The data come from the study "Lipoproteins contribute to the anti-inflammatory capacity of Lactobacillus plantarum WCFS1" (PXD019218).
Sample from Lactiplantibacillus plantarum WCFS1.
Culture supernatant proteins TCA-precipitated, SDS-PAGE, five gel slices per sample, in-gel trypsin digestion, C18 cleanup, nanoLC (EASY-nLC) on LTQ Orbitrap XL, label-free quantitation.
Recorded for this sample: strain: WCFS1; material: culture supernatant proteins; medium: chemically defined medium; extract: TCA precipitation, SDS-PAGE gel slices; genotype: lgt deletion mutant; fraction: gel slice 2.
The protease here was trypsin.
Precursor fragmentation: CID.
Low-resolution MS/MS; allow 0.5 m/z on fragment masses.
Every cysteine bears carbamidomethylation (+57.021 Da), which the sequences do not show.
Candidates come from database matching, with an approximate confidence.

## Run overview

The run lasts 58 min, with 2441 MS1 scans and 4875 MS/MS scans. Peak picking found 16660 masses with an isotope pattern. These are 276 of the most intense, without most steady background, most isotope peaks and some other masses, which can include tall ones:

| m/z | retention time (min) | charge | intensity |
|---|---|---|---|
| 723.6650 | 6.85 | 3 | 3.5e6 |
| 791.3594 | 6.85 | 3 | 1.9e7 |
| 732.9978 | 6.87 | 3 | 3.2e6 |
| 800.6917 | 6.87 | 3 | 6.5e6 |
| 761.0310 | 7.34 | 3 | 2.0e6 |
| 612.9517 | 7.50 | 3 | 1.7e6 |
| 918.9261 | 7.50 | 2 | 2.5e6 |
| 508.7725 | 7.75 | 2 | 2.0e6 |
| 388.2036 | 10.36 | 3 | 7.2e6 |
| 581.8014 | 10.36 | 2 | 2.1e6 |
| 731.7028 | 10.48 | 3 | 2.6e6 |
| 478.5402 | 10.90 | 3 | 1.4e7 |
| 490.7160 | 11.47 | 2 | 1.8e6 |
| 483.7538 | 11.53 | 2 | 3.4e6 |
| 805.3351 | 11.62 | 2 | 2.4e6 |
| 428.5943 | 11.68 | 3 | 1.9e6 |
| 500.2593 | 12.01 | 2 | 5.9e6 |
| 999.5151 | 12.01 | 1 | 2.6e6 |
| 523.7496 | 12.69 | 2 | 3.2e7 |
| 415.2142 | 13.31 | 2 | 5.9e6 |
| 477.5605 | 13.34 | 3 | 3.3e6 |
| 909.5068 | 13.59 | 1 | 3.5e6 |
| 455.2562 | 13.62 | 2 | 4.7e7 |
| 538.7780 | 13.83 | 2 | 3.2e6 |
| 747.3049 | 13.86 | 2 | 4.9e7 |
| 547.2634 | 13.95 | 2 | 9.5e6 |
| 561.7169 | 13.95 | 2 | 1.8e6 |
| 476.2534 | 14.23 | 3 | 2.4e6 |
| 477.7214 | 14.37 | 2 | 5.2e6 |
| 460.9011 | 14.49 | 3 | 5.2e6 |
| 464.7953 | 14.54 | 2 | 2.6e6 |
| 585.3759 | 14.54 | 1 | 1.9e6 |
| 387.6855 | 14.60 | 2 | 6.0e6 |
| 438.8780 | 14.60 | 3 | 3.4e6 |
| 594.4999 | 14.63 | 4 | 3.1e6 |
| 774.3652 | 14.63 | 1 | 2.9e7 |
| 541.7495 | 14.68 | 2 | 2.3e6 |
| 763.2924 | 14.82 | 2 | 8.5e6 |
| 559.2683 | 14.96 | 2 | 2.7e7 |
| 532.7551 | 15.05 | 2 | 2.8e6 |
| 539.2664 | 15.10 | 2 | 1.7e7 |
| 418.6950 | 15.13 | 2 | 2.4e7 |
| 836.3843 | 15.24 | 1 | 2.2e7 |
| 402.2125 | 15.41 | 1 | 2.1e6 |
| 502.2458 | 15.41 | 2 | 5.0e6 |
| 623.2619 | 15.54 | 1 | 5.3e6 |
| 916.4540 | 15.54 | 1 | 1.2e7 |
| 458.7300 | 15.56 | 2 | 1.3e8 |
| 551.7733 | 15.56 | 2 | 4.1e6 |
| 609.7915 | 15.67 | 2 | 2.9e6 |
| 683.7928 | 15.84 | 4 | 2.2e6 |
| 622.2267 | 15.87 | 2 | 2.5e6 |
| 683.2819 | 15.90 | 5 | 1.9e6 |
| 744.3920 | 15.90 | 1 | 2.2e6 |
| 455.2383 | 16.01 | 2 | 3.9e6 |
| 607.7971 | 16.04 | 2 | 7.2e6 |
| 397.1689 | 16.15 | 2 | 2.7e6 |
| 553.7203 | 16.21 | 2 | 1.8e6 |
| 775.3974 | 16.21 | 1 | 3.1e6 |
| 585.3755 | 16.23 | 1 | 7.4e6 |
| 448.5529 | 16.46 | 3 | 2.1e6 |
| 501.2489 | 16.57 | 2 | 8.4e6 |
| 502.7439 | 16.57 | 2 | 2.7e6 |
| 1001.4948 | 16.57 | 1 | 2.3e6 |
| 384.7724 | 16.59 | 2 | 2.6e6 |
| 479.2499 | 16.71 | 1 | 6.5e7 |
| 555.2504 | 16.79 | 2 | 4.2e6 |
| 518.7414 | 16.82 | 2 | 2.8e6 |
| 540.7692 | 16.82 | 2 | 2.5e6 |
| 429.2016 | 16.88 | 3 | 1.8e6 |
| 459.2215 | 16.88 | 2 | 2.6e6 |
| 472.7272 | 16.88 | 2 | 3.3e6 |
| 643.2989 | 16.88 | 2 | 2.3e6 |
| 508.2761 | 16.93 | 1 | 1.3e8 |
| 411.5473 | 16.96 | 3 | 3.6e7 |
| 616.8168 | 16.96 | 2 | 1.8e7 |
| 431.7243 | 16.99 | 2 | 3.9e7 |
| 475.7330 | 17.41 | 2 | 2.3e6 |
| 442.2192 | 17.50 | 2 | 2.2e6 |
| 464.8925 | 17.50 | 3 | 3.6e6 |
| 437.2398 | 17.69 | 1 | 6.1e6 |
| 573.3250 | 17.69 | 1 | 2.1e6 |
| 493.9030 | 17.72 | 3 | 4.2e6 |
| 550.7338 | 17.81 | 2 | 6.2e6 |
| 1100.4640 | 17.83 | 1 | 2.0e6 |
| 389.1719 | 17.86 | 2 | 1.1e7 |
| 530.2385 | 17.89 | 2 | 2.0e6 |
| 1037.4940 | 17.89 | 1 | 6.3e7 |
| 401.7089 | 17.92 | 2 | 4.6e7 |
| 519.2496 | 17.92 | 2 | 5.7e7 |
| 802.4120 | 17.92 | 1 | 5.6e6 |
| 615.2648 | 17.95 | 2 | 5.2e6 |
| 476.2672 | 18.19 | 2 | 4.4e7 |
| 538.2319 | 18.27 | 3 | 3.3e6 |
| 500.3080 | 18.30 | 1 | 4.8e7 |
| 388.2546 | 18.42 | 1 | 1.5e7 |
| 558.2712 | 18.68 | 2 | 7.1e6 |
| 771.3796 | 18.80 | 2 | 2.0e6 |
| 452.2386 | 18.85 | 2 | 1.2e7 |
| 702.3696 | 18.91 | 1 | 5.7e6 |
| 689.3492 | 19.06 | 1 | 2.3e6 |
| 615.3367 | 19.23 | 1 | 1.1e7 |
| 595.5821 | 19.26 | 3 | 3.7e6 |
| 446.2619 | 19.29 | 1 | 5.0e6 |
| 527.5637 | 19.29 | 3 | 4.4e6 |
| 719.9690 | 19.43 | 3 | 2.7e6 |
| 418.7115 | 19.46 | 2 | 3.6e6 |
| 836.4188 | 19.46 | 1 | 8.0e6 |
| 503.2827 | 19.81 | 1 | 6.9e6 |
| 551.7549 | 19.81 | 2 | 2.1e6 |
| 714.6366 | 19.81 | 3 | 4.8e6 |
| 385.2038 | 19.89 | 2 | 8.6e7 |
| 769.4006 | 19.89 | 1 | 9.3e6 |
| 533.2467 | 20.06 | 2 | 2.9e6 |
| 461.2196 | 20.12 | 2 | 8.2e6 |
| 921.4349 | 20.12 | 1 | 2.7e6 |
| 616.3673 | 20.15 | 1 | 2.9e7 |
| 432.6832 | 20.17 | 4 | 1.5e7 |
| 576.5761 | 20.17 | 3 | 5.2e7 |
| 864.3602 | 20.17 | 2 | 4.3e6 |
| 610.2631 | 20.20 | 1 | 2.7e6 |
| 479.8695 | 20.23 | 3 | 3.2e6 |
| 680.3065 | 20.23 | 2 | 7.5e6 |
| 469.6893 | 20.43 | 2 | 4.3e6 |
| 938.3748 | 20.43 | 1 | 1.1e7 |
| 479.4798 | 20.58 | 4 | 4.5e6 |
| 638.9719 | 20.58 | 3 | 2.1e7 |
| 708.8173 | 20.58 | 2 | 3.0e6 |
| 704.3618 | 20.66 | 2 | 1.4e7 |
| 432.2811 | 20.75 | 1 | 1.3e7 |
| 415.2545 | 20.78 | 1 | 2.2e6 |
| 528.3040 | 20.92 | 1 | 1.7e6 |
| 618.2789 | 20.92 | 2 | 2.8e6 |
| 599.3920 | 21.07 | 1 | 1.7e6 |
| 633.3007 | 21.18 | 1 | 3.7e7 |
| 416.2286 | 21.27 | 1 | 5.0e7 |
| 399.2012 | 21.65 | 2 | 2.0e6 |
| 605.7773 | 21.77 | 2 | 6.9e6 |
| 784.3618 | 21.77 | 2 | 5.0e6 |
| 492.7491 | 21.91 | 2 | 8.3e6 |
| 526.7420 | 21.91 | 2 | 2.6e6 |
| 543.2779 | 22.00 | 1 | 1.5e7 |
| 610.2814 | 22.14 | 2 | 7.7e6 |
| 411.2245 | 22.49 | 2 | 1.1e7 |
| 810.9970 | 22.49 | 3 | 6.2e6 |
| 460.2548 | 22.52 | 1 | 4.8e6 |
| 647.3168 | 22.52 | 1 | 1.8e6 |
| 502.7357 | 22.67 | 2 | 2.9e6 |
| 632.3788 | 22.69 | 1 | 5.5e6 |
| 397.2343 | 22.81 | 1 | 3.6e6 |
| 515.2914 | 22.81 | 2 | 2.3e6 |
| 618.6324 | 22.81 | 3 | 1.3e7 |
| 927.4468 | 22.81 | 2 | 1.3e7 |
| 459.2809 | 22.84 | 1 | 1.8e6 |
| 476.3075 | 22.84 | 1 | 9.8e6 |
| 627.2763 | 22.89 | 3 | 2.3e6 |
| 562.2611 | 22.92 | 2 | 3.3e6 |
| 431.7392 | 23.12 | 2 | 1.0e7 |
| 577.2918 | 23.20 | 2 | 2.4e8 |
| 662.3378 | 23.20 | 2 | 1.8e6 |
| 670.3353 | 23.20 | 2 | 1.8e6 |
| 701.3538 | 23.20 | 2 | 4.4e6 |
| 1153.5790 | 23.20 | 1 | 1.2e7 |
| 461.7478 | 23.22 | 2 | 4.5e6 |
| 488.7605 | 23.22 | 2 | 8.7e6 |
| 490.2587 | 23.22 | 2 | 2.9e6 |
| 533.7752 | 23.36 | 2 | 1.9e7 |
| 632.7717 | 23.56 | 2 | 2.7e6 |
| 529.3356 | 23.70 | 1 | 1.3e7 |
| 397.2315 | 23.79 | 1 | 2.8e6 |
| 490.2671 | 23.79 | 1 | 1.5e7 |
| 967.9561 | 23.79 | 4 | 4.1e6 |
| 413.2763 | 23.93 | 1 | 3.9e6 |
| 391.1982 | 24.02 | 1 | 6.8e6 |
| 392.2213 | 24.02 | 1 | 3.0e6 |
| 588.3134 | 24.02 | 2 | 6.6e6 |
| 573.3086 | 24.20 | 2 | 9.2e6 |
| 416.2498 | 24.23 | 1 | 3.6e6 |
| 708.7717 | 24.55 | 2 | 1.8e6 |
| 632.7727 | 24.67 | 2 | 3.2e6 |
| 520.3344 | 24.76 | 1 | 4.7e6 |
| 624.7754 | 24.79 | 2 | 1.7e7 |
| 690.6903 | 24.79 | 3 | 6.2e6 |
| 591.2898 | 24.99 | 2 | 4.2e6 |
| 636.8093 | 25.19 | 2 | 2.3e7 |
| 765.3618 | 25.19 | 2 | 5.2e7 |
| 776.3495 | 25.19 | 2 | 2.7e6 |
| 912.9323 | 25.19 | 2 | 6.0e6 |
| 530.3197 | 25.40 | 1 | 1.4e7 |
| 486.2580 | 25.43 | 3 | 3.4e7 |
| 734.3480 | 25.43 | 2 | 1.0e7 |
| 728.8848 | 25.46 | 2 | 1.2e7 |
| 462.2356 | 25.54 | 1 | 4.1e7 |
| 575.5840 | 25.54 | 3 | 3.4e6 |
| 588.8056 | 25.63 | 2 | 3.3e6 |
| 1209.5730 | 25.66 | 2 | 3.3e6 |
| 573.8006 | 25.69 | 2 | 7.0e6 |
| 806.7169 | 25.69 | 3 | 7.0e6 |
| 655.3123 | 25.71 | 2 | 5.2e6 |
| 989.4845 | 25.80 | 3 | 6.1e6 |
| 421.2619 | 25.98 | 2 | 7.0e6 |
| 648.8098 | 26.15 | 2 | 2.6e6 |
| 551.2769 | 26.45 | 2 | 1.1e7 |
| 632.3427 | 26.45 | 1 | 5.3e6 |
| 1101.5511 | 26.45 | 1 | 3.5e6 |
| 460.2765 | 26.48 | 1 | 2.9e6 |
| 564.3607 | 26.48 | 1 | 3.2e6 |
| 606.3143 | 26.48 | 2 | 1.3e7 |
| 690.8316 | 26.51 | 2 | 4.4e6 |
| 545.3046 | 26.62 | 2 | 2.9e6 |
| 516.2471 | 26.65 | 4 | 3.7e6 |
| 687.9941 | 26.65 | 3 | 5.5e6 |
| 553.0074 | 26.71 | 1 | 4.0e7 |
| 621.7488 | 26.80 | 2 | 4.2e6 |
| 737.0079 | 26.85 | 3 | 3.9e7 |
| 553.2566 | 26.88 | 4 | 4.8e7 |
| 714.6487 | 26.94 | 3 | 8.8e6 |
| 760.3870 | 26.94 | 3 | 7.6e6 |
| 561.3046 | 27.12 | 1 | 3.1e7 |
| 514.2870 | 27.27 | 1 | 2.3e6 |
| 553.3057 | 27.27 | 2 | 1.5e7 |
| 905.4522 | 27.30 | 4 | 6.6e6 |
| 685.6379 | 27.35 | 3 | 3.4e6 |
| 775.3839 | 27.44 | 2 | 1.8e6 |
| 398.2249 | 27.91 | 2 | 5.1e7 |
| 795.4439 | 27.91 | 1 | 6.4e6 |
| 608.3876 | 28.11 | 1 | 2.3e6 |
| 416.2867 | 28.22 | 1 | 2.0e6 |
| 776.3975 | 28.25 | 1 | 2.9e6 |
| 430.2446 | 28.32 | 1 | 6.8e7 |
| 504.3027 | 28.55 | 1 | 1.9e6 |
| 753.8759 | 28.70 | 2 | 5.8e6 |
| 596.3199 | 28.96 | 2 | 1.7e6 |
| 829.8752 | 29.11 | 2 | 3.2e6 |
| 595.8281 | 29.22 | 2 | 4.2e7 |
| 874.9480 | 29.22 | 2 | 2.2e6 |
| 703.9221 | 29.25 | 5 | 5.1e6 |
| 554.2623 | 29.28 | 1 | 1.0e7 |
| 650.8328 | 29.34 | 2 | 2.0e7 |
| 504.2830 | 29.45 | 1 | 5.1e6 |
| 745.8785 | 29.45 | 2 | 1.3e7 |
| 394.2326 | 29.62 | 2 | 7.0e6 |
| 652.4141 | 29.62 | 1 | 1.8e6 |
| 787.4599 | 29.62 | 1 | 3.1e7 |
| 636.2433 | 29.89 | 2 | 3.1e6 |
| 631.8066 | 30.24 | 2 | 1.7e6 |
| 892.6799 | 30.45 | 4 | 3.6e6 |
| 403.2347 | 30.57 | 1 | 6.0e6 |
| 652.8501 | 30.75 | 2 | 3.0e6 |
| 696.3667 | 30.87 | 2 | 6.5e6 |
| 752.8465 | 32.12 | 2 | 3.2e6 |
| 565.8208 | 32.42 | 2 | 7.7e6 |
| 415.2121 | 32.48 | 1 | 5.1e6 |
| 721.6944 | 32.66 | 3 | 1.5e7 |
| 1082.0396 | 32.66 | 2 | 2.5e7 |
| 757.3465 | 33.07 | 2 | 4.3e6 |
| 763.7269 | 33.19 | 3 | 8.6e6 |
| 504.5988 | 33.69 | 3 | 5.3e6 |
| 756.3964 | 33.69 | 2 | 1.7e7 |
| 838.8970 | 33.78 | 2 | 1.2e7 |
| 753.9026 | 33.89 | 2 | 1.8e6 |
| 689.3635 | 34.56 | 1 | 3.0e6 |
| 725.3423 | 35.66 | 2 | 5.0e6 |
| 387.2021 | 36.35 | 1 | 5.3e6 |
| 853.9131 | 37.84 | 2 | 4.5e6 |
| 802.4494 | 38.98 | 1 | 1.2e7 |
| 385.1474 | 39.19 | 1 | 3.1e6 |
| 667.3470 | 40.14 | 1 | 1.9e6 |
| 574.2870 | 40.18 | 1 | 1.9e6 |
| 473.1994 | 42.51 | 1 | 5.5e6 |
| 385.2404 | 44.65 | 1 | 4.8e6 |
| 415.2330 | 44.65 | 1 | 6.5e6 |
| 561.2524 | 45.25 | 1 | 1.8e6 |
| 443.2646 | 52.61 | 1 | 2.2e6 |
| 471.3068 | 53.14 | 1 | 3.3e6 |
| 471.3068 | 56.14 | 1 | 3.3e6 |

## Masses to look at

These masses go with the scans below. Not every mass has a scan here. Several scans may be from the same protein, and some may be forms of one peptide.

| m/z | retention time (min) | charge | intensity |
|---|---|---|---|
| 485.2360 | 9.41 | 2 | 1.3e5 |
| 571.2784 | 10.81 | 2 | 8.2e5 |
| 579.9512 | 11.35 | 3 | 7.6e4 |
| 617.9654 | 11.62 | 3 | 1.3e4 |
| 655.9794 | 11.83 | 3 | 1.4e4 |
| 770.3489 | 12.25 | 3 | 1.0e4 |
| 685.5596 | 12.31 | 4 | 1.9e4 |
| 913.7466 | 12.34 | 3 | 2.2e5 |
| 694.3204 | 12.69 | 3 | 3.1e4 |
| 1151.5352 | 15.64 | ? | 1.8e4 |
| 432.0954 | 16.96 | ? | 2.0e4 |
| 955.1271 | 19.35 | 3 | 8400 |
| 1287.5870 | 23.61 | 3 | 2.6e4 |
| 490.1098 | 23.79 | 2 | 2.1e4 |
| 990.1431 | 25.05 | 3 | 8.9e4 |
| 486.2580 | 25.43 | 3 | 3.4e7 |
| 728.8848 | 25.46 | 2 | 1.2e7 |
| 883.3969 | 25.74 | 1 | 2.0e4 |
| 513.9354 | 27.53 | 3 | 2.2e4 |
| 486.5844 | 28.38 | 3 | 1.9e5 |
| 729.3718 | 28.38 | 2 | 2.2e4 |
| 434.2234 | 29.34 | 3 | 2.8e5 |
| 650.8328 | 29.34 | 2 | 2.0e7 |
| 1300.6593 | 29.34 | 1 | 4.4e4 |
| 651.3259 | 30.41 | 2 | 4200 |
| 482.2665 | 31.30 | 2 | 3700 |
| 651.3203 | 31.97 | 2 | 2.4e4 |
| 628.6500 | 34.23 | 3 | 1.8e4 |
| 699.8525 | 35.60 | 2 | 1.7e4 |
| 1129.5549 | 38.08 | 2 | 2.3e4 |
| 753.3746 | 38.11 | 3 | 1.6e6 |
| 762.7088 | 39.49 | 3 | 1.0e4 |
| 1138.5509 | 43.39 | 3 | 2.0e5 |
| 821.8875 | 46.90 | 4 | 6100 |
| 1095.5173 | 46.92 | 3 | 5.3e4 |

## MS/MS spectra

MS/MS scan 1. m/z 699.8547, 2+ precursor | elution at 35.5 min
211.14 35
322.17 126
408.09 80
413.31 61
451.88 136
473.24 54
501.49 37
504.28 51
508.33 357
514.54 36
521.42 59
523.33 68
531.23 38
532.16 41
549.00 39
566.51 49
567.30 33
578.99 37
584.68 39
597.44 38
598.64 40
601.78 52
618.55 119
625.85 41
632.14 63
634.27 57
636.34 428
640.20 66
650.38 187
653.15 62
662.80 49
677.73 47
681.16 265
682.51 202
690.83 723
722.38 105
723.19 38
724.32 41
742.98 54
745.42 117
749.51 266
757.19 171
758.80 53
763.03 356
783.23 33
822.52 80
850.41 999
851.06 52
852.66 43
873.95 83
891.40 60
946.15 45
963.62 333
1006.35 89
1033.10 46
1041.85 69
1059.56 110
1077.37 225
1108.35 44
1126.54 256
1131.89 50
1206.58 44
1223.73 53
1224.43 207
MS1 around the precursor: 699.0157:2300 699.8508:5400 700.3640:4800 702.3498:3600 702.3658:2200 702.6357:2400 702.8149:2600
Suggested sequence: GSQYITIQDAFR (very high, 99%)
Source protein: Cell wall hydrolase/muramidase (acm2, F9URD9)
Marked peaks: 322.17 (y2), 408.09 (a4), 508.33 (y4), 531.23 (b5-H2O), 532.16 (b5-NH3), 632.14 (b6-H2O), 636.34 (y5), 650.38 (b6), 690.83 (prec-H2O²⁺), 745.42 (b7-H2O), 749.51 (y6), 850.41 (y7), 891.40 (b8), 963.62 (y8), 1006.35 (b9), 1059.56 (b10-H2O), 1077.37 (b10), 1126.54 (y9), 1206.58 (b11-H2O), 1224.43 (b11)

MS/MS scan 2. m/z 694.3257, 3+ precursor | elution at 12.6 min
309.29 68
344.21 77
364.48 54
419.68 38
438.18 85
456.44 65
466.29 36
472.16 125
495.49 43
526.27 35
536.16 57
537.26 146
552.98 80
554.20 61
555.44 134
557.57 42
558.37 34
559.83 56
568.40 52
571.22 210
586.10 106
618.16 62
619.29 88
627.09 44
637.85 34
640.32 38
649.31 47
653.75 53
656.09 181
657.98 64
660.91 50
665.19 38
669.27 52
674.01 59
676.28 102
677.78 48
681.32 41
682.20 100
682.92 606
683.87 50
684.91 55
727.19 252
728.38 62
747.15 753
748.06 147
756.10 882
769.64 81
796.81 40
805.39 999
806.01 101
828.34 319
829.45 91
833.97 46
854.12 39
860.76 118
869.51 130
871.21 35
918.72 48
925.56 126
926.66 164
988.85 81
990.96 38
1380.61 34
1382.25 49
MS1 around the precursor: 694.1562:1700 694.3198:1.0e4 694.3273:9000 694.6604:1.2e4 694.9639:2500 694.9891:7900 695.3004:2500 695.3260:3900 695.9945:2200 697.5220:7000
Suggested sequence: DNNQVQPDQDVTPTSGTHK (very high, 99%)
Source protein: Cell wall hydrolase/muramidase (acm2, F9URD9)
Marked peaks: 344.21 (b3), 472.16 (b4), 537.26 (y15³⁺), 571.22 (b5), 586.10 (y11²⁺), 656.09 (y18³⁺), 677.78 (b12²⁺), 681.32 (b6-H2O), 682.20 (b6-NH3), 682.92 (y13-H2O²⁺), 727.19 (y7), 728.38 (y7 13C), 756.10 (y14²⁺), 805.39 (y15²⁺), 828.34 (y8), 829.45 (y8 13C), 869.51 (y16²⁺), 926.66 (y17²⁺)

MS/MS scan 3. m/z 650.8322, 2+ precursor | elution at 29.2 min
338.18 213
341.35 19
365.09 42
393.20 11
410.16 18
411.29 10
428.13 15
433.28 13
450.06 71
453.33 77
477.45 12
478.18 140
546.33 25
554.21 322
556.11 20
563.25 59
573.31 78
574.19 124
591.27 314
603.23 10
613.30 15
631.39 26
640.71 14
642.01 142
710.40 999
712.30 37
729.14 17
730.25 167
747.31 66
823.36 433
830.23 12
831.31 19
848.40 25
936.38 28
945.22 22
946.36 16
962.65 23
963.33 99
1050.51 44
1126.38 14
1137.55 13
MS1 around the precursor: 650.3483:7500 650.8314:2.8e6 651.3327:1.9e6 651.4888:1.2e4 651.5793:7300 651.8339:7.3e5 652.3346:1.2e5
Suggested sequence: YSNLIGVTDYR (very high, 99%)
Source protein: Cell wall hydrolase/muramidase (acm2, F9URD9)
Marked peaks: 338.18 (y2), 365.09 (b3), 450.06 (a4), 453.33 (y3), 478.18 (b4), 554.21 (y4), 563.25 (a5), 573.31 (b5-H2O), 574.19 (b5-NH3), 591.27 (b5), 631.39 (b6-NH3), 642.01 (prec-H2O²⁺), 710.40 (y6), 730.25 (b7-NH3), 747.31 (b7), 823.36 (y7), 848.40 (b8), 936.38 (y8), 963.33 (b9), 1050.51 (y9)

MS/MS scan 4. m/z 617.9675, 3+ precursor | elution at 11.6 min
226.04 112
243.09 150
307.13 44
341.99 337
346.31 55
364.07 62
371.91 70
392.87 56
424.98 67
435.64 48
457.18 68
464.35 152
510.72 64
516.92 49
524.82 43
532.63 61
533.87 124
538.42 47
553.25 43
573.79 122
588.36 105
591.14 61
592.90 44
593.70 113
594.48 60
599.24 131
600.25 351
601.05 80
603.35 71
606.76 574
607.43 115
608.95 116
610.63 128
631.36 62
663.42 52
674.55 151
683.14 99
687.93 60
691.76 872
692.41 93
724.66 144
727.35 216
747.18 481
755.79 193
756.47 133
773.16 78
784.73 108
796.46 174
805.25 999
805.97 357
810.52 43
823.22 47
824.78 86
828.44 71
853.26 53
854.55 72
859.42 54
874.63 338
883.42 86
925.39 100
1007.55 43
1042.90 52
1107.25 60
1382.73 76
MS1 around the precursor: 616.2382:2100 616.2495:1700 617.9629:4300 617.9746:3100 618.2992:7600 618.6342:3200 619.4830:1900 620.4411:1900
Against scan 2, the neutral mass is about 229.07 Da lighter. Shared peaks include that scan's y7, y8, y14²⁺ and y15²⁺. Shifted by that mass: scan 2's b4 to 243.09 (b2 here), b5 to 341.99 (b3 here).
Suggested sequence: NQVQPDQDVTPTSGTHK (very high, 99%)
Source protein: Cell wall hydrolase/muramidase (acm2, F9URD9)
Marked peaks: 226.04 (b2-NH3), 243.09 (b2), 341.99 (b3), 464.35 (y9²⁺), 691.76 (y13²⁺), 727.35 (y7), 755.79 (y14²⁺), 784.73 (b15²⁺), 796.46 (y15-H2O²⁺), 805.25 (y15²⁺), 828.44 (y8), 853.26 (b16²⁺), 925.39 (b8), 1382.73 (y13)

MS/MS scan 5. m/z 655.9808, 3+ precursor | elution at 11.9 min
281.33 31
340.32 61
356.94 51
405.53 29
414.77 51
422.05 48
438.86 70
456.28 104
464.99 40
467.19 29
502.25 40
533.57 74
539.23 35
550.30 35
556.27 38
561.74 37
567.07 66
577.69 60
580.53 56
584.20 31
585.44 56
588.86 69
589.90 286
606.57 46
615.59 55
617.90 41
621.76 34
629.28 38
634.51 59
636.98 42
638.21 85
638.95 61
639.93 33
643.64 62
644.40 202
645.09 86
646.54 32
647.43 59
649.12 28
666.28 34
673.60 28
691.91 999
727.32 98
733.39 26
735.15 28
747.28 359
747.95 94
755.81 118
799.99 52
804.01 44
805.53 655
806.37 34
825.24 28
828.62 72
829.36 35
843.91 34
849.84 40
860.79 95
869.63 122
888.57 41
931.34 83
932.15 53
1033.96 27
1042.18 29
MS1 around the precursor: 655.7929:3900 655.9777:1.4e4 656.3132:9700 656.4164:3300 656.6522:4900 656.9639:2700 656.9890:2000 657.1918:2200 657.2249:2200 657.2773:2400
Against scan 4, the neutral mass is about 114.04 Da heavier. Shared peaks include that scan's y7, y8, y13²⁺, y14²⁺ and y15²⁺. Moved by the same mass: that scan's b3 to 456.28 (b4 here).
Suggested sequence: NNQVQPDQDVTPTSGTHK (very high, 99%)
Source protein: Cell wall hydrolase/muramidase (acm2, F9URD9)
Marked peaks: 456.28 (b4), 584.20 (b5), 691.91 (y13²⁺), 727.32 (y7), 747.28 (y14-H2O²⁺ or y14-NH3²⁺), 755.81 (y14²⁺), 805.53 (y15²⁺), 828.62 (y8), 860.79 (y16-H2O²⁺ or y16-NH3²⁺), 869.63 (y16²⁺)

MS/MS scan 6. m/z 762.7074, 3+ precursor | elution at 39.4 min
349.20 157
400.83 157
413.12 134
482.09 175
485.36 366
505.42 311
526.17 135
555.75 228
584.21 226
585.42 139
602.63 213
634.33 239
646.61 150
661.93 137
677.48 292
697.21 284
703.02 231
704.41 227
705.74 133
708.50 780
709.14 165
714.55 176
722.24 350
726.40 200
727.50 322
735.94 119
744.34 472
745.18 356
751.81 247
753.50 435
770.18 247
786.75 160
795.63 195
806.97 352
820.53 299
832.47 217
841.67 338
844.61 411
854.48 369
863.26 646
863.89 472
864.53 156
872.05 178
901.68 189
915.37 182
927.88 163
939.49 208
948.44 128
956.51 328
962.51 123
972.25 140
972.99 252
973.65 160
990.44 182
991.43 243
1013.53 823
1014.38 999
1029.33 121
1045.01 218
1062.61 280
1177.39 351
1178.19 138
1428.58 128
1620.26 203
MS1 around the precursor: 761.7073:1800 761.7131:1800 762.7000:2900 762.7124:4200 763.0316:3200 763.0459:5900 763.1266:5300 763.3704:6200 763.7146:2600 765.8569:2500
Suggested sequence: YPNWS(+27.99)ASVEDHGAFLVVNPR (moderate, 70%); alternatively YPNWSAS(+27.99)VEDHGAFLVVNPR (very low, 15%)
The peaks do not settle the modification site.
Source protein: Cell wall hydrolase/muramidase (acm2, F9URD9)
Marked peaks (top candidate): 485.36 (y4), 555.75 (y10²⁺), 584.21 (y5), 677.48 (y12²⁺ or b12-H2O²⁺), 708.50 (y19³⁺), 722.24 (b13²⁺), 795.63 (b14²⁺), 844.61 (y7), 863.26 (y16²⁺), 901.68 (b16²⁺), 915.37 (y8 or b8-H2O), 956.51 (y17²⁺), 1013.53 (y18²⁺), 1062.61 (b9), 1177.39 (b10), 1178.19 (b10 13C)

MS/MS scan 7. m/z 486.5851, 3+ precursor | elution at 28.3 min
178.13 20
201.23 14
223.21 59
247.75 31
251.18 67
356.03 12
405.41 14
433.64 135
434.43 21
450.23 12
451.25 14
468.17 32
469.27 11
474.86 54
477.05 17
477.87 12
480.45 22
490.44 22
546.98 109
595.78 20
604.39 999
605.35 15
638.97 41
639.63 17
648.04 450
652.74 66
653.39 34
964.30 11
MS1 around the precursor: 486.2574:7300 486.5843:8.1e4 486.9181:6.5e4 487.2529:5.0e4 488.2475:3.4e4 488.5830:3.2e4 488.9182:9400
Suggested sequence: YSN(+0.98)LIGVTDYRR (high, 95%)
Source protein: Cell wall hydrolase/muramidase (acm2, F9URD9)
Marked peaks: 223.21 (a2), 247.75 (y3²⁺), 251.18 (b2), 433.64 (y7²⁺), 490.44 (y8²⁺), 546.98 (y9²⁺), 604.39 (y10²⁺), 638.97 (y11-H2O²⁺), 648.04 (y11²⁺)

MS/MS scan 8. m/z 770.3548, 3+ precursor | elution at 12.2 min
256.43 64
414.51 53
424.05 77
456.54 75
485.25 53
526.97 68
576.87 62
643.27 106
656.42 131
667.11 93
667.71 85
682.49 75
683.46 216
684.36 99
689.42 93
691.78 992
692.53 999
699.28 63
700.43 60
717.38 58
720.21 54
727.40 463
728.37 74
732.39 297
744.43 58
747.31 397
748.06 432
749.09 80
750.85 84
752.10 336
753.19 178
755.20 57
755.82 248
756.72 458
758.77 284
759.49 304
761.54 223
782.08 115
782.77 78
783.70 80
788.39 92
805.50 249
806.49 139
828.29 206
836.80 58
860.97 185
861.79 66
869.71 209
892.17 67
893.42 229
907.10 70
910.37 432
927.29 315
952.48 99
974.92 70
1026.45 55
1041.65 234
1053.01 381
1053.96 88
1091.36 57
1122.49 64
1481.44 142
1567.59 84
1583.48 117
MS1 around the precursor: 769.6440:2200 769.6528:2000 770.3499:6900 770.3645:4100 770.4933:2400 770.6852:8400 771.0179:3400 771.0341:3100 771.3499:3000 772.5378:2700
Against scan 2, the neutral mass is about 228.09 Da heavier. Shared peaks include that scan's y7, y8, y14²⁺, y15²⁺ and y16²⁺.
Suggested sequence: GGNDNNQVQPDQDVTPTSGTHK (high, 90%)
Source protein: Cell wall hydrolase/muramidase (acm2, F9URD9)
Marked peaks: 414.51 (y8²⁺), 424.05 (y4-H2O), 576.87 (y11-H2O²⁺), 643.27 (y12²⁺), 691.78 (y13²⁺ or b13²⁺), 727.40 (y7), 728.37 (y7 13C), 732.39 (b14-H2O²⁺ or y20³⁺), 755.82 (y14²⁺), 782.08 (b8-NH3), 782.77 (b15-H2O²⁺), 805.50 (y15²⁺), 828.29 (y8), 869.71 (y16²⁺), 910.37 (y9-NH3 or b9-NH3), 927.29 (y9 or b9), 1481.44 (b14)

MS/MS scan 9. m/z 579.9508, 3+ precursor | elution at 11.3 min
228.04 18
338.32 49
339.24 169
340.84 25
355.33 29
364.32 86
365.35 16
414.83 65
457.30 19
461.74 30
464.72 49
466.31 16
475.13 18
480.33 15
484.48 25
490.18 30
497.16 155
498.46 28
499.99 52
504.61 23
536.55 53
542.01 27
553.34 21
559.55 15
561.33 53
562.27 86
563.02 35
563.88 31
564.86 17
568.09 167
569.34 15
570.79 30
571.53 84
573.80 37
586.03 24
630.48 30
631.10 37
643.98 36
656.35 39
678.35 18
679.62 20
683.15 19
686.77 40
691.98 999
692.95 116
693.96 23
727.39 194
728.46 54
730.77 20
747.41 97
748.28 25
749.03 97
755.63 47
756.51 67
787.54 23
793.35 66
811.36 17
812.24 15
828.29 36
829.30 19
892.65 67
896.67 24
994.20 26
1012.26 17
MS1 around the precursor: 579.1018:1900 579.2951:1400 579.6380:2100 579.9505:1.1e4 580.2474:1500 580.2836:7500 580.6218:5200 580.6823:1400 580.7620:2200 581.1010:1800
Relative to scan 4, the neutral mass is about 114.05 Da lighter. Recurring here: that scan's y7, y8 and y13²⁺.
Suggested sequence: QVQPDQDVTPTSGTHK (high, 90%)
Source protein: Cell wall hydrolase/muramidase (acm2, F9URD9)
Marked peaks: 339.24 (b3-NH3), 364.32 (y7²⁺), 414.83 (y8²⁺), 497.16 (b9-H2O²⁺), 568.09 (b5), 586.03 (y11²⁺), 630.48 (y6), 691.98 (y13²⁺), 727.39 (y7), 728.46 (y7 13C), 793.35 (b7-H2O), 828.29 (y8), 829.30 (y8 13C)

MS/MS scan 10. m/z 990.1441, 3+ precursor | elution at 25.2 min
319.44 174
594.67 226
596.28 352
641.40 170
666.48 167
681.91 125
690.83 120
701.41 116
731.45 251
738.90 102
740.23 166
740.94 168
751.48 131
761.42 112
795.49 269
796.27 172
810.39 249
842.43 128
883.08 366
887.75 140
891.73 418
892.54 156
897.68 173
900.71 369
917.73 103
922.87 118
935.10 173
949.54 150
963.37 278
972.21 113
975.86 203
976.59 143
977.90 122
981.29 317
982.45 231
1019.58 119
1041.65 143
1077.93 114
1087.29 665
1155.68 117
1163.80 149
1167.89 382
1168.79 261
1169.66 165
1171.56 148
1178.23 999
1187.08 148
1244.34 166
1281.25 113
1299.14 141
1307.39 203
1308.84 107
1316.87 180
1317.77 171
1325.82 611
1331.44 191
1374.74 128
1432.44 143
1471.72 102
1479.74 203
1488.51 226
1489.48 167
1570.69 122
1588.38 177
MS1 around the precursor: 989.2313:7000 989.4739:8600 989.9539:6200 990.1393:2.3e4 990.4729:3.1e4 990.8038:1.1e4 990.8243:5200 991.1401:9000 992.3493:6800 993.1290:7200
Suggested sequence: TTTIHNAPDATSAVVGTYN(+0.98)AGETVNYN(+0.98)GK (moderate, 65%); alternatively TTTIHNAPDATSAVVGTYN(+0.98)AGETVNYNGK selected as M+1 (very low, 10%); alternatively TTTIHNAPDATSAVVGTYNAGETVNYN(+0.98)GK selected as M+1 (very low, 5%); alternatively TTTIHNAPDATSAVVGTYN(+0.98)AGETVN(+0.98)YNGK (very low, 5%)
Source protein: Cell wall hydrolase/muramidase (acm2, F9URD9)
Marked peaks (top candidate): 596.28 (y5), 641.40 (b13²⁺), 666.48 (y12²⁺), 681.91 (b14-H2O²⁺), 690.83 (b14²⁺), 731.45 (b15-H2O²⁺), 740.23 (b15²⁺), 810.39 (b17-H2O²⁺), 900.71 (b18²⁺), 949.54 (b19-H2O²⁺), 1087.29 (b22²⁺), 1178.23 (b24-H2O²⁺), 1187.08 (b24²⁺), 1244.34 (b25²⁺), 1325.82 (b26²⁺), 1331.44 (y12), 1432.44 (y13), 1479.74 (b15)

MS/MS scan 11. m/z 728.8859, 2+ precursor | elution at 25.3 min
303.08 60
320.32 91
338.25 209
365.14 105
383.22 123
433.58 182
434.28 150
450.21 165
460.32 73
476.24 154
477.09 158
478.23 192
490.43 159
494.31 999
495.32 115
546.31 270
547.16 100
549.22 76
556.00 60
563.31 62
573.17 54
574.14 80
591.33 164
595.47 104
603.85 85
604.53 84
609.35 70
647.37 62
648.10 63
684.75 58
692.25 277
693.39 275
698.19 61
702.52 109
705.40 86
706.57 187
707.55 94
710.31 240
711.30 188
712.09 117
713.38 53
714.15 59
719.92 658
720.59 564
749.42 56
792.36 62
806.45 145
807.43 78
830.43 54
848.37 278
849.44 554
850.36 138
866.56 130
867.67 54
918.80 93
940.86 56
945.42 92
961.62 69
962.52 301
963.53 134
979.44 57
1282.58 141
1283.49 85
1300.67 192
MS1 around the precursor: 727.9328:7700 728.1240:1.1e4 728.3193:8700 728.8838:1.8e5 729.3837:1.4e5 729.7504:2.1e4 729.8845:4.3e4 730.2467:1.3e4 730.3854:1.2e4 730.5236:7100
Against scan 3, this peptide measures about 156.11 Da heavier. The peaks in common include scan 3's b3, b4 and b5. Moved by the same mass: scan 3's y2 to 494.31 (y3 here), y3 to 609.35 (y4 here), y4 to 710.31 (y5 here), y6 to 866.56 (y7 here), y7 to 979.44 (y8 here).
Suggested sequence: YSNLIGVTDYRR (very high, 99%)
Source protein: Cell wall hydrolase/muramidase (acm2, F9URD9)
Marked peaks: 365.14 (b3), 450.21 (a4), 460.32 (b4-H2O), 476.24 (y3-H2O), 478.23 (b4), 490.43 (y8²⁺), 494.31 (y3), 495.32 (y3 13C), 563.31 (a5), 573.17 (b5-H2O), 574.14 (b5-NH3), 591.33 (b5), 603.85 (y10²⁺), 609.35 (y4), 647.37 (y11²⁺), 692.25 (y5-H2O), 710.31 (y5), 719.92 (prec-H2O²⁺), 792.36 (y6-NH3), 830.43 (b8-H2O), 848.37 (b8 or y7-H2O), 849.44 (y7-NH3), 850.36 (y7-NH3 13C), 866.56 (y7), 867.67 (y7 13C), 945.42 (b9-H2O), 961.62 (y8-H2O), 962.52 (y8-NH3), 979.44 (y8), 1282.58 (b11), 1283.49 (b11 13C)

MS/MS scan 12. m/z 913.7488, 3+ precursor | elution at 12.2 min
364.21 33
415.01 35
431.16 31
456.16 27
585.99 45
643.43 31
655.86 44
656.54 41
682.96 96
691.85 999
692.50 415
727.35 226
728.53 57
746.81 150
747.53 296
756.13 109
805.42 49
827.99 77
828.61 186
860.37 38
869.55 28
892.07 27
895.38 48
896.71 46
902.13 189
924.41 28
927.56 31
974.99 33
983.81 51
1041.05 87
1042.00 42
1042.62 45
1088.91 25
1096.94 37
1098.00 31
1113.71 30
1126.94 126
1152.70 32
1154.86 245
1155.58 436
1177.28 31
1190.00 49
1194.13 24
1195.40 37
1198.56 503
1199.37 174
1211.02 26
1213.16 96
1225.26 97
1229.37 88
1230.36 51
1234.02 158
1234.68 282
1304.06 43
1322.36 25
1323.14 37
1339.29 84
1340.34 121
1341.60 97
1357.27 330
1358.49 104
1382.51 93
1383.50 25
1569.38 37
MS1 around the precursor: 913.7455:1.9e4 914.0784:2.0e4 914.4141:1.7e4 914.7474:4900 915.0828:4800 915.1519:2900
Against scan 8, this peptide measures about 430.18 Da heavier. The peaks in common include that scan's y7, y12²⁺, y15²⁺ and y16²⁺.
Suggested sequence: SGQASGGNDNNQVQPDQDVTPTSGTHK (very high, 99%)
Source protein: Cell wall hydrolase/muramidase (acm2, F9URD9)
Marked peaks: 364.21 (y7²⁺), 431.16 (b5), 643.43 (y12²⁺), 682.96 (y13-H2O²⁺), 691.85 (y13²⁺), 727.35 (y7), 728.53 (y7 13C), 746.81 (y14-H2O²⁺), 756.13 (b9-H2O or y14²⁺), 805.42 (y15²⁺), 869.55 (y16²⁺), 927.56 (y9), 1041.05 (y19²⁺), 1088.91 (y20-H2O²⁺), 1096.94 (b22-H2O²⁺), 1126.94 (y21²⁺), 1154.86 (y22²⁺), 1198.56 (y23²⁺), 1225.26 (y24-H2O²⁺ or y24-NH3²⁺), 1229.37 (b13), 1230.36 (b13 13C), 1234.02 (y24²⁺), 1340.34 (b14-NH3), 1357.27 (b14), 1382.51 (y13), 1383.50 (y13 13C), 1569.38 (b16)

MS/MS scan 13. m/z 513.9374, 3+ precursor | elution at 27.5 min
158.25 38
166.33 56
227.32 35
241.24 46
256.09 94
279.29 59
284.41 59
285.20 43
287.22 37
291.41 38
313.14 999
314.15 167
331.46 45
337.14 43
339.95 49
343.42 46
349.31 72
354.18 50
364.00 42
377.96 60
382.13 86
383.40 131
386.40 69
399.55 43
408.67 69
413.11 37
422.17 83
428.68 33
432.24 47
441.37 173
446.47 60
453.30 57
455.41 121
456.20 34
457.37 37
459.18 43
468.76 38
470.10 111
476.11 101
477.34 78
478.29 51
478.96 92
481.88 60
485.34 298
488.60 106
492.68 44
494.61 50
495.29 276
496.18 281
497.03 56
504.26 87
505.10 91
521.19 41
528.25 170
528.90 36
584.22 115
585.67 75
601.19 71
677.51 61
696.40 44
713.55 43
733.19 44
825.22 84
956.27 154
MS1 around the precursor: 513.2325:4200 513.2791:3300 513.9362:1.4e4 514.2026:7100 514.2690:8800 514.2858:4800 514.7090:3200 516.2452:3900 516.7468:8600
Suggested sequence: SVEDHGAFLVVNPR (very high, 99%)
Source protein: Cell wall hydrolase/muramidase (acm2, F9URD9)
Marked peaks: 313.14 (b6²⁺), 422.17 (b8²⁺), 478.96 (b9²⁺ or y13-H2O³⁺), 485.34 (y4), 528.25 (b10²⁺), 584.22 (y5), 825.22 (b8-H2O), 956.27 (b9)

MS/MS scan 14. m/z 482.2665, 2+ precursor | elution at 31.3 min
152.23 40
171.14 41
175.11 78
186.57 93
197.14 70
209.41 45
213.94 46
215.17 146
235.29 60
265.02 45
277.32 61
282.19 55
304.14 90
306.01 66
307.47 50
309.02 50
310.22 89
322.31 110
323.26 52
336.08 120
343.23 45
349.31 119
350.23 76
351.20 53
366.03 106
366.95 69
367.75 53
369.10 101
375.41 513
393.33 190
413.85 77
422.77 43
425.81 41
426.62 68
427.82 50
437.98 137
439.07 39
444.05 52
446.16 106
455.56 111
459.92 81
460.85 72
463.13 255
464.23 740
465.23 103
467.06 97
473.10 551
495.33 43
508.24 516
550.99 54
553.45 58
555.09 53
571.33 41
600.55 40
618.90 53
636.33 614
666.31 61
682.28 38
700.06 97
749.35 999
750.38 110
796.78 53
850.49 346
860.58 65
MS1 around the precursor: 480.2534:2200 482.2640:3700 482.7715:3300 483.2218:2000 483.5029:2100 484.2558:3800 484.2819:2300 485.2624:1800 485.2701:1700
Against scan 1, this peptide measures about 435.18 Da lighter. Shared peaks include scan 1's y2, y4, y5, y6 and y7. Moved by the same mass: that scan's b6 to 215.17 (b2 here), b9 to 571.33 (b5 here).
Suggested sequence: ITIQDAFR (very high, 99%)
Source protein: Cell wall hydrolase/muramidase (acm2, F9URD9)
Marked peaks: 175.11 (y1), 197.14 (b2-H2O), 215.17 (b2), 304.14 (y2-H2O), 310.22 (b3-H2O), 322.31 (y2), 375.41 (y6²⁺), 393.33 (y3), 425.81 (y7²⁺), 473.10 (prec-H2O²⁺), 508.24 (y4), 571.33 (b5), 636.33 (y5), 749.35 (y6), 750.38 (y6 13C), 850.49 (y7)

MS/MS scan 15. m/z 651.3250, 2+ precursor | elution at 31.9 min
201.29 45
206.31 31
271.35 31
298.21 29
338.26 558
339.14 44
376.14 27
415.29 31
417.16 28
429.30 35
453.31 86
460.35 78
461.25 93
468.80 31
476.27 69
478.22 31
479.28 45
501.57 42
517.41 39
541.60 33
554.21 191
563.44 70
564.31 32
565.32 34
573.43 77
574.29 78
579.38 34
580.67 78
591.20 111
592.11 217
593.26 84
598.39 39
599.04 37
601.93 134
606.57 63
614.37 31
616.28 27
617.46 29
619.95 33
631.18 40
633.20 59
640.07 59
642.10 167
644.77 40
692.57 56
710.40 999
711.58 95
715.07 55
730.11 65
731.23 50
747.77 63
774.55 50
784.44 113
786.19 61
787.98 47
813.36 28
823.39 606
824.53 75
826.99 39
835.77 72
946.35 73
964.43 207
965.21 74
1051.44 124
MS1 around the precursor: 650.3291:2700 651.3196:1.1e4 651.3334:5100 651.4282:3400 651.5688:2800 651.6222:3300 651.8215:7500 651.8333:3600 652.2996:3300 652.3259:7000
Relative to scan 3, the neutral mass is about 0.99 Da heavier. The peaks in common include that scan's y2, y3, y4, y6 and y7.
Suggested sequence: YSN(+0.98)LIGVTDYR (very high, 98%)
Source protein: Cell wall hydrolase/muramidase (acm2, F9URD9)
Marked peaks: 338.26 (y2), 453.31 (y3), 461.25 (b4-H2O), 479.28 (b4), 554.21 (y4), 574.29 (b5-H2O), 592.11 (b5), 593.26 (b5 13C), 631.18 (b6-H2O), 642.10 (prec-H2O²⁺), 710.40 (y6), 711.58 (y6 13C), 823.39 (y7), 824.53 (y7 13C), 946.35 (b9-H2O), 964.43 (b9), 1051.44 (y9)

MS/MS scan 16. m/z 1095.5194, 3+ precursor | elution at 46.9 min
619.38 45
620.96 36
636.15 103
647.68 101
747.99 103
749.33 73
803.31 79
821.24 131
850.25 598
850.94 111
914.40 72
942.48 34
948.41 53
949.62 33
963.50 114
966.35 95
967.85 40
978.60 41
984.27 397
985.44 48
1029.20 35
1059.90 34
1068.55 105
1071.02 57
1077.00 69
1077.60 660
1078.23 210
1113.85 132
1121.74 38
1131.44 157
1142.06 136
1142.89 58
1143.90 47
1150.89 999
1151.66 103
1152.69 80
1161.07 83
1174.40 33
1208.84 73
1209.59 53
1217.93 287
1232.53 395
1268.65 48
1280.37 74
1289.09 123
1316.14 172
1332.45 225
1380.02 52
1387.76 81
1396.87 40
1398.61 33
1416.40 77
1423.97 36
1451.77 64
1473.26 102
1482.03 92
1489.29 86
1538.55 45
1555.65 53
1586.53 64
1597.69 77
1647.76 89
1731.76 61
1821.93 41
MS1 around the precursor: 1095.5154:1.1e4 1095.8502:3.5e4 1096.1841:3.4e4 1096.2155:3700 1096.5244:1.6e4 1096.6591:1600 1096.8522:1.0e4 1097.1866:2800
Relative to scan 1, this peptide measures about 1885.84 Da heavier. Recurring here: scan 1's y5, y6, y7 and y8.
Suggested sequence: GSYQGQSIYFPTQEWNGSQYITIQDAFR (very high, 99%)
Source protein: Cell wall hydrolase/muramidase (acm2, F9URD9)
Marked peaks: 620.96 (b6), 636.15 (y5), 749.33 (y6), 803.31 (b8-H2O), 821.24 (b8), 850.25 (y7), 914.40 (y15²⁺), 963.50 (y8), 966.35 (b9-H2O), 978.60 (y16²⁺), 984.27 (b9), 985.44 (b9 13C), 1029.20 (y17²⁺), 1068.55 (y18-H2O²⁺), 1071.02 (b19-H2O²⁺), 1077.60 (y18²⁺), 1131.44 (b10), 1142.06 (y19-H2O²⁺), 1150.89 (y19²⁺), 1217.93 (b21²⁺), 1232.53 (y20²⁺), 1268.65 (b22²⁺), 1289.09 (y21²⁺), 1316.14 (b23-H2O²⁺), 1332.45 (y22²⁺), 1380.02 (b24-H2O²⁺), 1387.76 (y23-H2O²⁺), 1396.87 (y23²⁺), 1398.61 (y12), 1473.26 (b26-H2O²⁺), 1482.03 (b26²⁺), 1489.29 (y25²⁺), 1555.65 (b27²⁺), 1586.53 (b14)

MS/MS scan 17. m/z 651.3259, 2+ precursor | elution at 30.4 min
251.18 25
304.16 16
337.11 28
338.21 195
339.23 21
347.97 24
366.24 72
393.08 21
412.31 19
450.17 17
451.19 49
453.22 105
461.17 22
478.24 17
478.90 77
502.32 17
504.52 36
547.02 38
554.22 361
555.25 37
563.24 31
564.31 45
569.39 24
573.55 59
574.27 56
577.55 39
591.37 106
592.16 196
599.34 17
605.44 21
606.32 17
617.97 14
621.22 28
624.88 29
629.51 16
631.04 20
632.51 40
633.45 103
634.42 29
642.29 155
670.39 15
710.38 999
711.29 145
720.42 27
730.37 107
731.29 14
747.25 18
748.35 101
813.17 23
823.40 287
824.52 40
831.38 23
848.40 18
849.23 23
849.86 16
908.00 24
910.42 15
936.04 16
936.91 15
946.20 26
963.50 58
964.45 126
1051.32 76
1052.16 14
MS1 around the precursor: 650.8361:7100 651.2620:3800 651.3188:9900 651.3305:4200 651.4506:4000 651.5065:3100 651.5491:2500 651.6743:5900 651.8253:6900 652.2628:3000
Same precursor as scan 15. Recurring here: that scan's b5, b9, y2, y3, y4, y6 and y7.
Suggested sequence: YSN(+0.98)LIGVTDYR (very high, 99%)
Source protein: Cell wall hydrolase/muramidase (acm2, F9URD9)
Marked peaks: 251.18 (b2), 338.21 (y2), 347.97 (b3-H2O), 366.24 (b3), 451.19 (a4), 453.22 (y3), 461.17 (b4-H2O), 554.22 (y4), 555.25 (y4 13C), 574.27 (b5-H2O), 592.16 (b5), 642.29 (prec-H2O²⁺), 710.38 (y6), 711.29 (y6 13C), 720.42 (a7), 730.37 (b7-H2O), 748.35 (b7), 823.40 (y7), 824.52 (y7 13C), 831.38 (b8-H2O), 849.23 (b8), 964.45 (b9)

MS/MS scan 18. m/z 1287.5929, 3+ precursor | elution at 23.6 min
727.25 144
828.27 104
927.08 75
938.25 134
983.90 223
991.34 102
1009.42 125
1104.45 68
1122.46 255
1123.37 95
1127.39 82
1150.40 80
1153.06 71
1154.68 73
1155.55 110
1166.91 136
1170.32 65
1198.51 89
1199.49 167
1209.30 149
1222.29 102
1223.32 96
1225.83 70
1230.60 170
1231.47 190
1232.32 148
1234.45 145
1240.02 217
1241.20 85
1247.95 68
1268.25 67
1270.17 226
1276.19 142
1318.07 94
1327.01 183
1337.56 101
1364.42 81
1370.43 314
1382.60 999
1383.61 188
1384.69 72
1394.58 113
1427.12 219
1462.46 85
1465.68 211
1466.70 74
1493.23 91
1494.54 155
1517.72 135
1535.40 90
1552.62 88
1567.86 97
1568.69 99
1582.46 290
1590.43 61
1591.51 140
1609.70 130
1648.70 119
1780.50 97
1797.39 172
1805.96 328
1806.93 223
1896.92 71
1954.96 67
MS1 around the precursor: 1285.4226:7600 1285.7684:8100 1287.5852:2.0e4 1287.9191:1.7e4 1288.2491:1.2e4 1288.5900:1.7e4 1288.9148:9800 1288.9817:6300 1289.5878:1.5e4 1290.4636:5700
Against scan 12, the neutral mass is about 1121.53 Da heavier. The peaks in common include that scan's y7, y13, y23²⁺ and y24²⁺. Moved by the same mass: that scan's b5 to 1552.62 (b14 here).
Suggested sequence: LHEWDQEALSGQASGGNDNNQVQPDQDVTPTSGTHK (very high, 99%)
Source protein: Cell wall hydrolase/muramidase (acm2, F9URD9)
Marked peaks: 727.25 (y7), 828.27 (y8), 938.25 (b7), 983.90 (y18²⁺), 991.34 (b8-H2O), 1009.42 (b8), 1104.45 (b9-H2O), 1122.46 (b9), 1123.37 (b9 13C), 1170.32 (y11), 1198.51 (y23²⁺), 1234.45 (y24²⁺), 1240.02 (b23²⁺), 1327.01 (y26²⁺), 1370.43 (y27²⁺), 1382.60 (y13), 1383.61 (y13 13C), 1394.58 (b12), 1427.12 (y28²⁺), 1462.46 (y29²⁺), 1465.68 (b13), 1466.70 (b13 13C), 1552.62 (b14), 1567.86 (b29²⁺), 1609.70 (y15 or b15), 1648.70 (b16-H2O or y32²⁺), 1780.50 (b34-H2O²⁺ or b17), 1805.96 (y34²⁺)

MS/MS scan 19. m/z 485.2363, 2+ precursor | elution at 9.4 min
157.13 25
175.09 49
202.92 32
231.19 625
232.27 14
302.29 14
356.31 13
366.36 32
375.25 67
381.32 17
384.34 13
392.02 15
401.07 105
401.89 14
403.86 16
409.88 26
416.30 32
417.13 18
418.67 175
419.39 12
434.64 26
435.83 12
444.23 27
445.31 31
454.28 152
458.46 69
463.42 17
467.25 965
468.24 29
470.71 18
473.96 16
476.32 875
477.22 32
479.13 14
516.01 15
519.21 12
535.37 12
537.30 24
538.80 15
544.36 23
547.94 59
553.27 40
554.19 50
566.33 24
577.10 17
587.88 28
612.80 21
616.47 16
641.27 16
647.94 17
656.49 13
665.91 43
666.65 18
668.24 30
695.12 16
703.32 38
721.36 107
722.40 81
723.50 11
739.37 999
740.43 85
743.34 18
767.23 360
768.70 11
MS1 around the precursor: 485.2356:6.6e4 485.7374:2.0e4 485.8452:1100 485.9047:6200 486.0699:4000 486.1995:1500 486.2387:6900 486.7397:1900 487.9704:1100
Suggested sequence: TTTIHNAPD (very high, 99%)
Source protein: Cell wall hydrolase/muramidase (acm2, F9URD9)
Marked peaks: 175.09 (a2), 202.92 (b2), 231.19 (y2), 418.67 (b8²⁺), 434.64 (y8²⁺), 476.32 (prec-H2O²⁺), 553.27 (y5), 554.19 (b5), 668.24 (b6), 721.36 (b7-H2O), 739.37 (b7), 740.43 (b7 13C), 767.23 (y7)

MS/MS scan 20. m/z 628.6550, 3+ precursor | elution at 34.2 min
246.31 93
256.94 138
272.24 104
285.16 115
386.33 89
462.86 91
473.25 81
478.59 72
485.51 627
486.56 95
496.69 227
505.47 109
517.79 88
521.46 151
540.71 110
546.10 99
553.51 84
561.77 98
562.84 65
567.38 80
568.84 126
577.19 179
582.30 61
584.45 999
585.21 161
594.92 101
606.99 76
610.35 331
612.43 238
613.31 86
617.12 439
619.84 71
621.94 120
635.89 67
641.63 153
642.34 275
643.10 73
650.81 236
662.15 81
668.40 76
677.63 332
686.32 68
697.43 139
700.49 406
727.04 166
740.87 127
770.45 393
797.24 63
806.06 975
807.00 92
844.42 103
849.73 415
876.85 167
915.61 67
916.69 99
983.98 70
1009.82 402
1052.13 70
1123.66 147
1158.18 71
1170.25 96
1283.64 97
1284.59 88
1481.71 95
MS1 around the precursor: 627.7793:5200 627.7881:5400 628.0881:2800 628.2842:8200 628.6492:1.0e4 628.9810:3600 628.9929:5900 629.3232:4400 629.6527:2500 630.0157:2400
Suggested sequence: WSASVEDHGAFLVVNPR (very high, 99%)
Source protein: Cell wall hydrolase/muramidase (acm2, F9URD9)
Marked peaks: 246.31 (a2), 272.24 (y2), 386.33 (y3), 485.51 (b9²⁺ or y4), 567.38 (y5-NH3), 584.45 (y5), 650.81 (b12²⁺), 668.40 (y12-H2O²⁺), 677.63 (y12²⁺), 697.43 (y6), 700.49 (b13²⁺), 727.04 (y13²⁺), 740.87 (b14-H2O²⁺), 770.45 (y14²⁺), 797.24 (y15-H2O²⁺), 806.06 (y15²⁺), 844.42 (y7), 849.73 (y16²⁺), 915.61 (y8)

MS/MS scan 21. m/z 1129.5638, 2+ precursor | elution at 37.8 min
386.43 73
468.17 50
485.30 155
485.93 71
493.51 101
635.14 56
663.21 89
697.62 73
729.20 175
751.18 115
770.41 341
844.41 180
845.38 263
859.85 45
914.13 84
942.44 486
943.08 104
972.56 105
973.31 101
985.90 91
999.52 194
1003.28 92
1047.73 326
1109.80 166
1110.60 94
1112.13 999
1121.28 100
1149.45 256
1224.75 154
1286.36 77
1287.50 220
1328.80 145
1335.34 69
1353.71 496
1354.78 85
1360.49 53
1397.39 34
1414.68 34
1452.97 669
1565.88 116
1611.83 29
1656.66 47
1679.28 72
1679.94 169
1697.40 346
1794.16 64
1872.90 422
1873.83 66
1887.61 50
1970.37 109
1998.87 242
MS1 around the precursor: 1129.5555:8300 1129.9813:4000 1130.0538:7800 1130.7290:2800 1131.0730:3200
Relative to scan 20, the neutral mass is about 374.17 Da heavier. Recurring here: that scan's y3, y6, y7 and y14²⁺.
Suggested sequence: YPNWSASVEDHGAFLVVNPR (very high, 99%)
Source protein: Cell wall hydrolase/muramidase (acm2, F9URD9)
Marked peaks: 386.43 (y3), 468.17 (y4-NH3), 485.30 (y4), 697.62 (y6), 770.41 (y14²⁺), 844.41 (y7), 942.44 (y17²⁺), 972.56 (y9), 999.52 (y18²⁺), 1047.73 (y19²⁺), 1109.80 (y10), 1110.60 (y10 13C), 1149.45 (b10), 1224.75 (y11), 1286.36 (b11), 1353.71 (y12), 1354.78 (y12 13C), 1397.39 (b13-NH3), 1414.68 (b13), 1452.97 (y13), 1656.66 (b15-H2O), 1679.94 (y16-H2O), 1872.90 (b17), 1873.83 (b17 13C)

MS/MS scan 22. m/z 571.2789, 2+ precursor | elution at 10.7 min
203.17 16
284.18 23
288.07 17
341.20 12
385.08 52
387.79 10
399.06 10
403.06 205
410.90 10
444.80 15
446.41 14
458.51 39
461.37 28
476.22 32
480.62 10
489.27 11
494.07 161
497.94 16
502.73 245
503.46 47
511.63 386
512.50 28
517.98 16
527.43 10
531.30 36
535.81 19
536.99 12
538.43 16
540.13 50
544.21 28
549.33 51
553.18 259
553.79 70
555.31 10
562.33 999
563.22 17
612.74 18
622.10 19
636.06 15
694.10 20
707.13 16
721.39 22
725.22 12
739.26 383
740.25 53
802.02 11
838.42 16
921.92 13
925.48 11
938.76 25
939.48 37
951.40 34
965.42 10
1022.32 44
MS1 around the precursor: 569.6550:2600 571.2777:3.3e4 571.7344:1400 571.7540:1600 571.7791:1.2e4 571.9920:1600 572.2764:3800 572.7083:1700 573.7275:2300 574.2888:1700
Relative to scan 19, this peptide measures about 172.09 Da heavier. Shared peaks include scan 19's b7. Moved by the same mass: scan 19's y2 to 403.06 (y4 here), y7 to 939.48 (y9 here).
Suggested sequence: TTTIHNAPDAT (very high, 99%)
Source protein: Cell wall hydrolase/muramidase (acm2, F9URD9)
Marked peaks: 385.08 (y4-H2O), 403.06 (y4), 476.22 (b9²⁺), 502.73 (b10-H2O²⁺), 511.63 (b10²⁺ or y10-H2O²⁺), 562.33 (prec-H2O²⁺), 721.39 (b7-H2O), 739.26 (b7), 740.25 (b7 13C), 939.48 (y9), 951.40 (b9)

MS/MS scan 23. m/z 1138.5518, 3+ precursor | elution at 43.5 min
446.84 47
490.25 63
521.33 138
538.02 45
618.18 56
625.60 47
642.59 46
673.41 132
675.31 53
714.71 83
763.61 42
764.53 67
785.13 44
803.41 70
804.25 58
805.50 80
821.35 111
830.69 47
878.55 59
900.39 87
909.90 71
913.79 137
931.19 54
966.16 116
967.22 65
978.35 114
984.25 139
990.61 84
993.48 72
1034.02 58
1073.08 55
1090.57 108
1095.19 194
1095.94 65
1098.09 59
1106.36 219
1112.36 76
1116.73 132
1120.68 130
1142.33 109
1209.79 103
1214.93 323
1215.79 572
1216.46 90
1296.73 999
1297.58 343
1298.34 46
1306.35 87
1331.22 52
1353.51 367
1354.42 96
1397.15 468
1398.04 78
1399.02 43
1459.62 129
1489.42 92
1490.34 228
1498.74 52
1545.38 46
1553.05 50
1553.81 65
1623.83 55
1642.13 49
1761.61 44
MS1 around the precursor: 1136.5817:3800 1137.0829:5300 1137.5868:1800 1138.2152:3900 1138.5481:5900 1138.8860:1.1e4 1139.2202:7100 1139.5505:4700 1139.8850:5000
Suggested sequence: GSYQGQSIYFPTQEWNGSQYITIQDAFRK selected as M+1 (very low, 35%); alternatively GSYQGQSIYFPTQEWN(+0.98)GSQYITIQDAFRK (very low, 30%); alternatively GSYQGQSIYFPTQ(+0.98)EWNGSQYITIQDAFRK (very low, 20%); alternatively GSYQGQSIYFPTQEWNGSQYITIQ(+0.98)DAFRK (very low, 5%)
Source protein: Cell wall hydrolase/muramidase (acm2, F9URD9)
Marked peaks (top candidate): 521.33 (y4), 618.18 (y5-H2O), 803.41 (b8-H2O), 821.35 (b8), 913.79 (y15²⁺), 978.35 (y8 or y16²⁺), 984.25 (b9), 1214.93 (y20²⁺), 1296.73 (y21²⁺), 1353.51 (y22²⁺), 1397.15 (y23²⁺), 1489.42 (y25²⁺), 1553.05 (y26²⁺)

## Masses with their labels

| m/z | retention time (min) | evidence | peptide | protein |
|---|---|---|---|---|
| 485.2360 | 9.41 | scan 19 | TTTIHNAPD | acm2 |
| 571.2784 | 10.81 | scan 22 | TTTIHNAPDAT | acm2 |
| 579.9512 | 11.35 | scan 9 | QVQPDQDVTPTSGTHK | acm2 |
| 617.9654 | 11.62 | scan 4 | NQVQPDQDVTPTSGTHK | acm2 |
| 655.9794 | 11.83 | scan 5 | NNQVQPDQDVTPTSGTHK | acm2 |
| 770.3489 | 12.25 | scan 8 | GGNDNNQVQPDQDVTPTSGTHK | acm2 |
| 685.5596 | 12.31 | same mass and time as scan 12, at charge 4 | SGQASGGNDNNQVQPDQDVTPTSGTHK | acm2 |
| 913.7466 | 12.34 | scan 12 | SGQASGGNDNNQVQPDQDVTPTSGTHK | acm2 |
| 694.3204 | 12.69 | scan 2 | DNNQVQPDQDVTPTSGTHK | acm2 |
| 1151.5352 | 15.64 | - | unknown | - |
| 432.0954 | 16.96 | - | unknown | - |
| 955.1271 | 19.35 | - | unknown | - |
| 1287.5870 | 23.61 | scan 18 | LHEWDQEALSGQASGGNDNNQVQPDQDVTPTSGTHK | acm2 |
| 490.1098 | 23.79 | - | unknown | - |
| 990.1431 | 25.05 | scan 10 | TTTIHNAPDATSAVVGTYN(+0.98)AGETVNYN(+0.98)GK (modification uncertain) | acm2 |
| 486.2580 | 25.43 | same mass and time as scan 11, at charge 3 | YSNLIGVTDYRR | acm2 |
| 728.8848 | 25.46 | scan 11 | YSNLIGVTDYRR | acm2 |
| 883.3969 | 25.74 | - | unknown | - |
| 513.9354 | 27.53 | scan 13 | SVEDHGAFLVVNPR | acm2 |
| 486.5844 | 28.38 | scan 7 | YSN(+0.98)LIGVTDYRR | acm2 |
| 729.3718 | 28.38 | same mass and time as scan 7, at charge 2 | YSN(+0.98)LIGVTDYRR | acm2 |
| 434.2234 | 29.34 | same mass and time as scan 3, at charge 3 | YSNLIGVTDYR | acm2 |
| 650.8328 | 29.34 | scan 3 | YSNLIGVTDYR | acm2 |
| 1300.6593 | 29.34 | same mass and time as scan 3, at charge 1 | YSNLIGVTDYR | acm2 |
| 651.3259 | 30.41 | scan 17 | YSN(+0.98)LIGVTDYR | acm2 |
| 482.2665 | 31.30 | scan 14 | ITIQDAFR | acm2 |
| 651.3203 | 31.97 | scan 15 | YSN(+0.98)LIGVTDYR | acm2 |
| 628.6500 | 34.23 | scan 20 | WSASVEDHGAFLVVNPR | acm2 |
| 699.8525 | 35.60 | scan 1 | GSQYITIQDAFR | acm2 |
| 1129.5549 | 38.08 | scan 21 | YPNWSASVEDHGAFLVVNPR | acm2 |
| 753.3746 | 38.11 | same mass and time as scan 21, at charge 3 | YPNWSASVEDHGAFLVVNPR | acm2 |
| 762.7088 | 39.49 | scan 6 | YPNWS(+27.99)ASVEDHGAFLVVNPR (site uncertain) | acm2 |
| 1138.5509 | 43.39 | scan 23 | GSYQGQSIYFPTQEWNGSQYITIQDAFRK selected as M+1 (modification uncertain) | acm2 |
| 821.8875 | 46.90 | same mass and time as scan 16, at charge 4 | GSYQGQSIYFPTQEWNGSQYITIQDAFR | acm2 |
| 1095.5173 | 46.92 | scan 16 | GSYQGQSIYFPTQEWNGSQYITIQDAFR | acm2 |

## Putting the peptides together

- Scans 1, 2, 3, 4, 5, 6, 7, 8, 9, 10, 11, 12, 13, 14, 15, 16, 17, 18, 19, 20, 21, 22 and 23: 19 peptides of Cell wall hydrolase/muramidase (acm2, F9URD9). These scans cover residues 296-356, 385-420 and 424-452 of its 785 residues.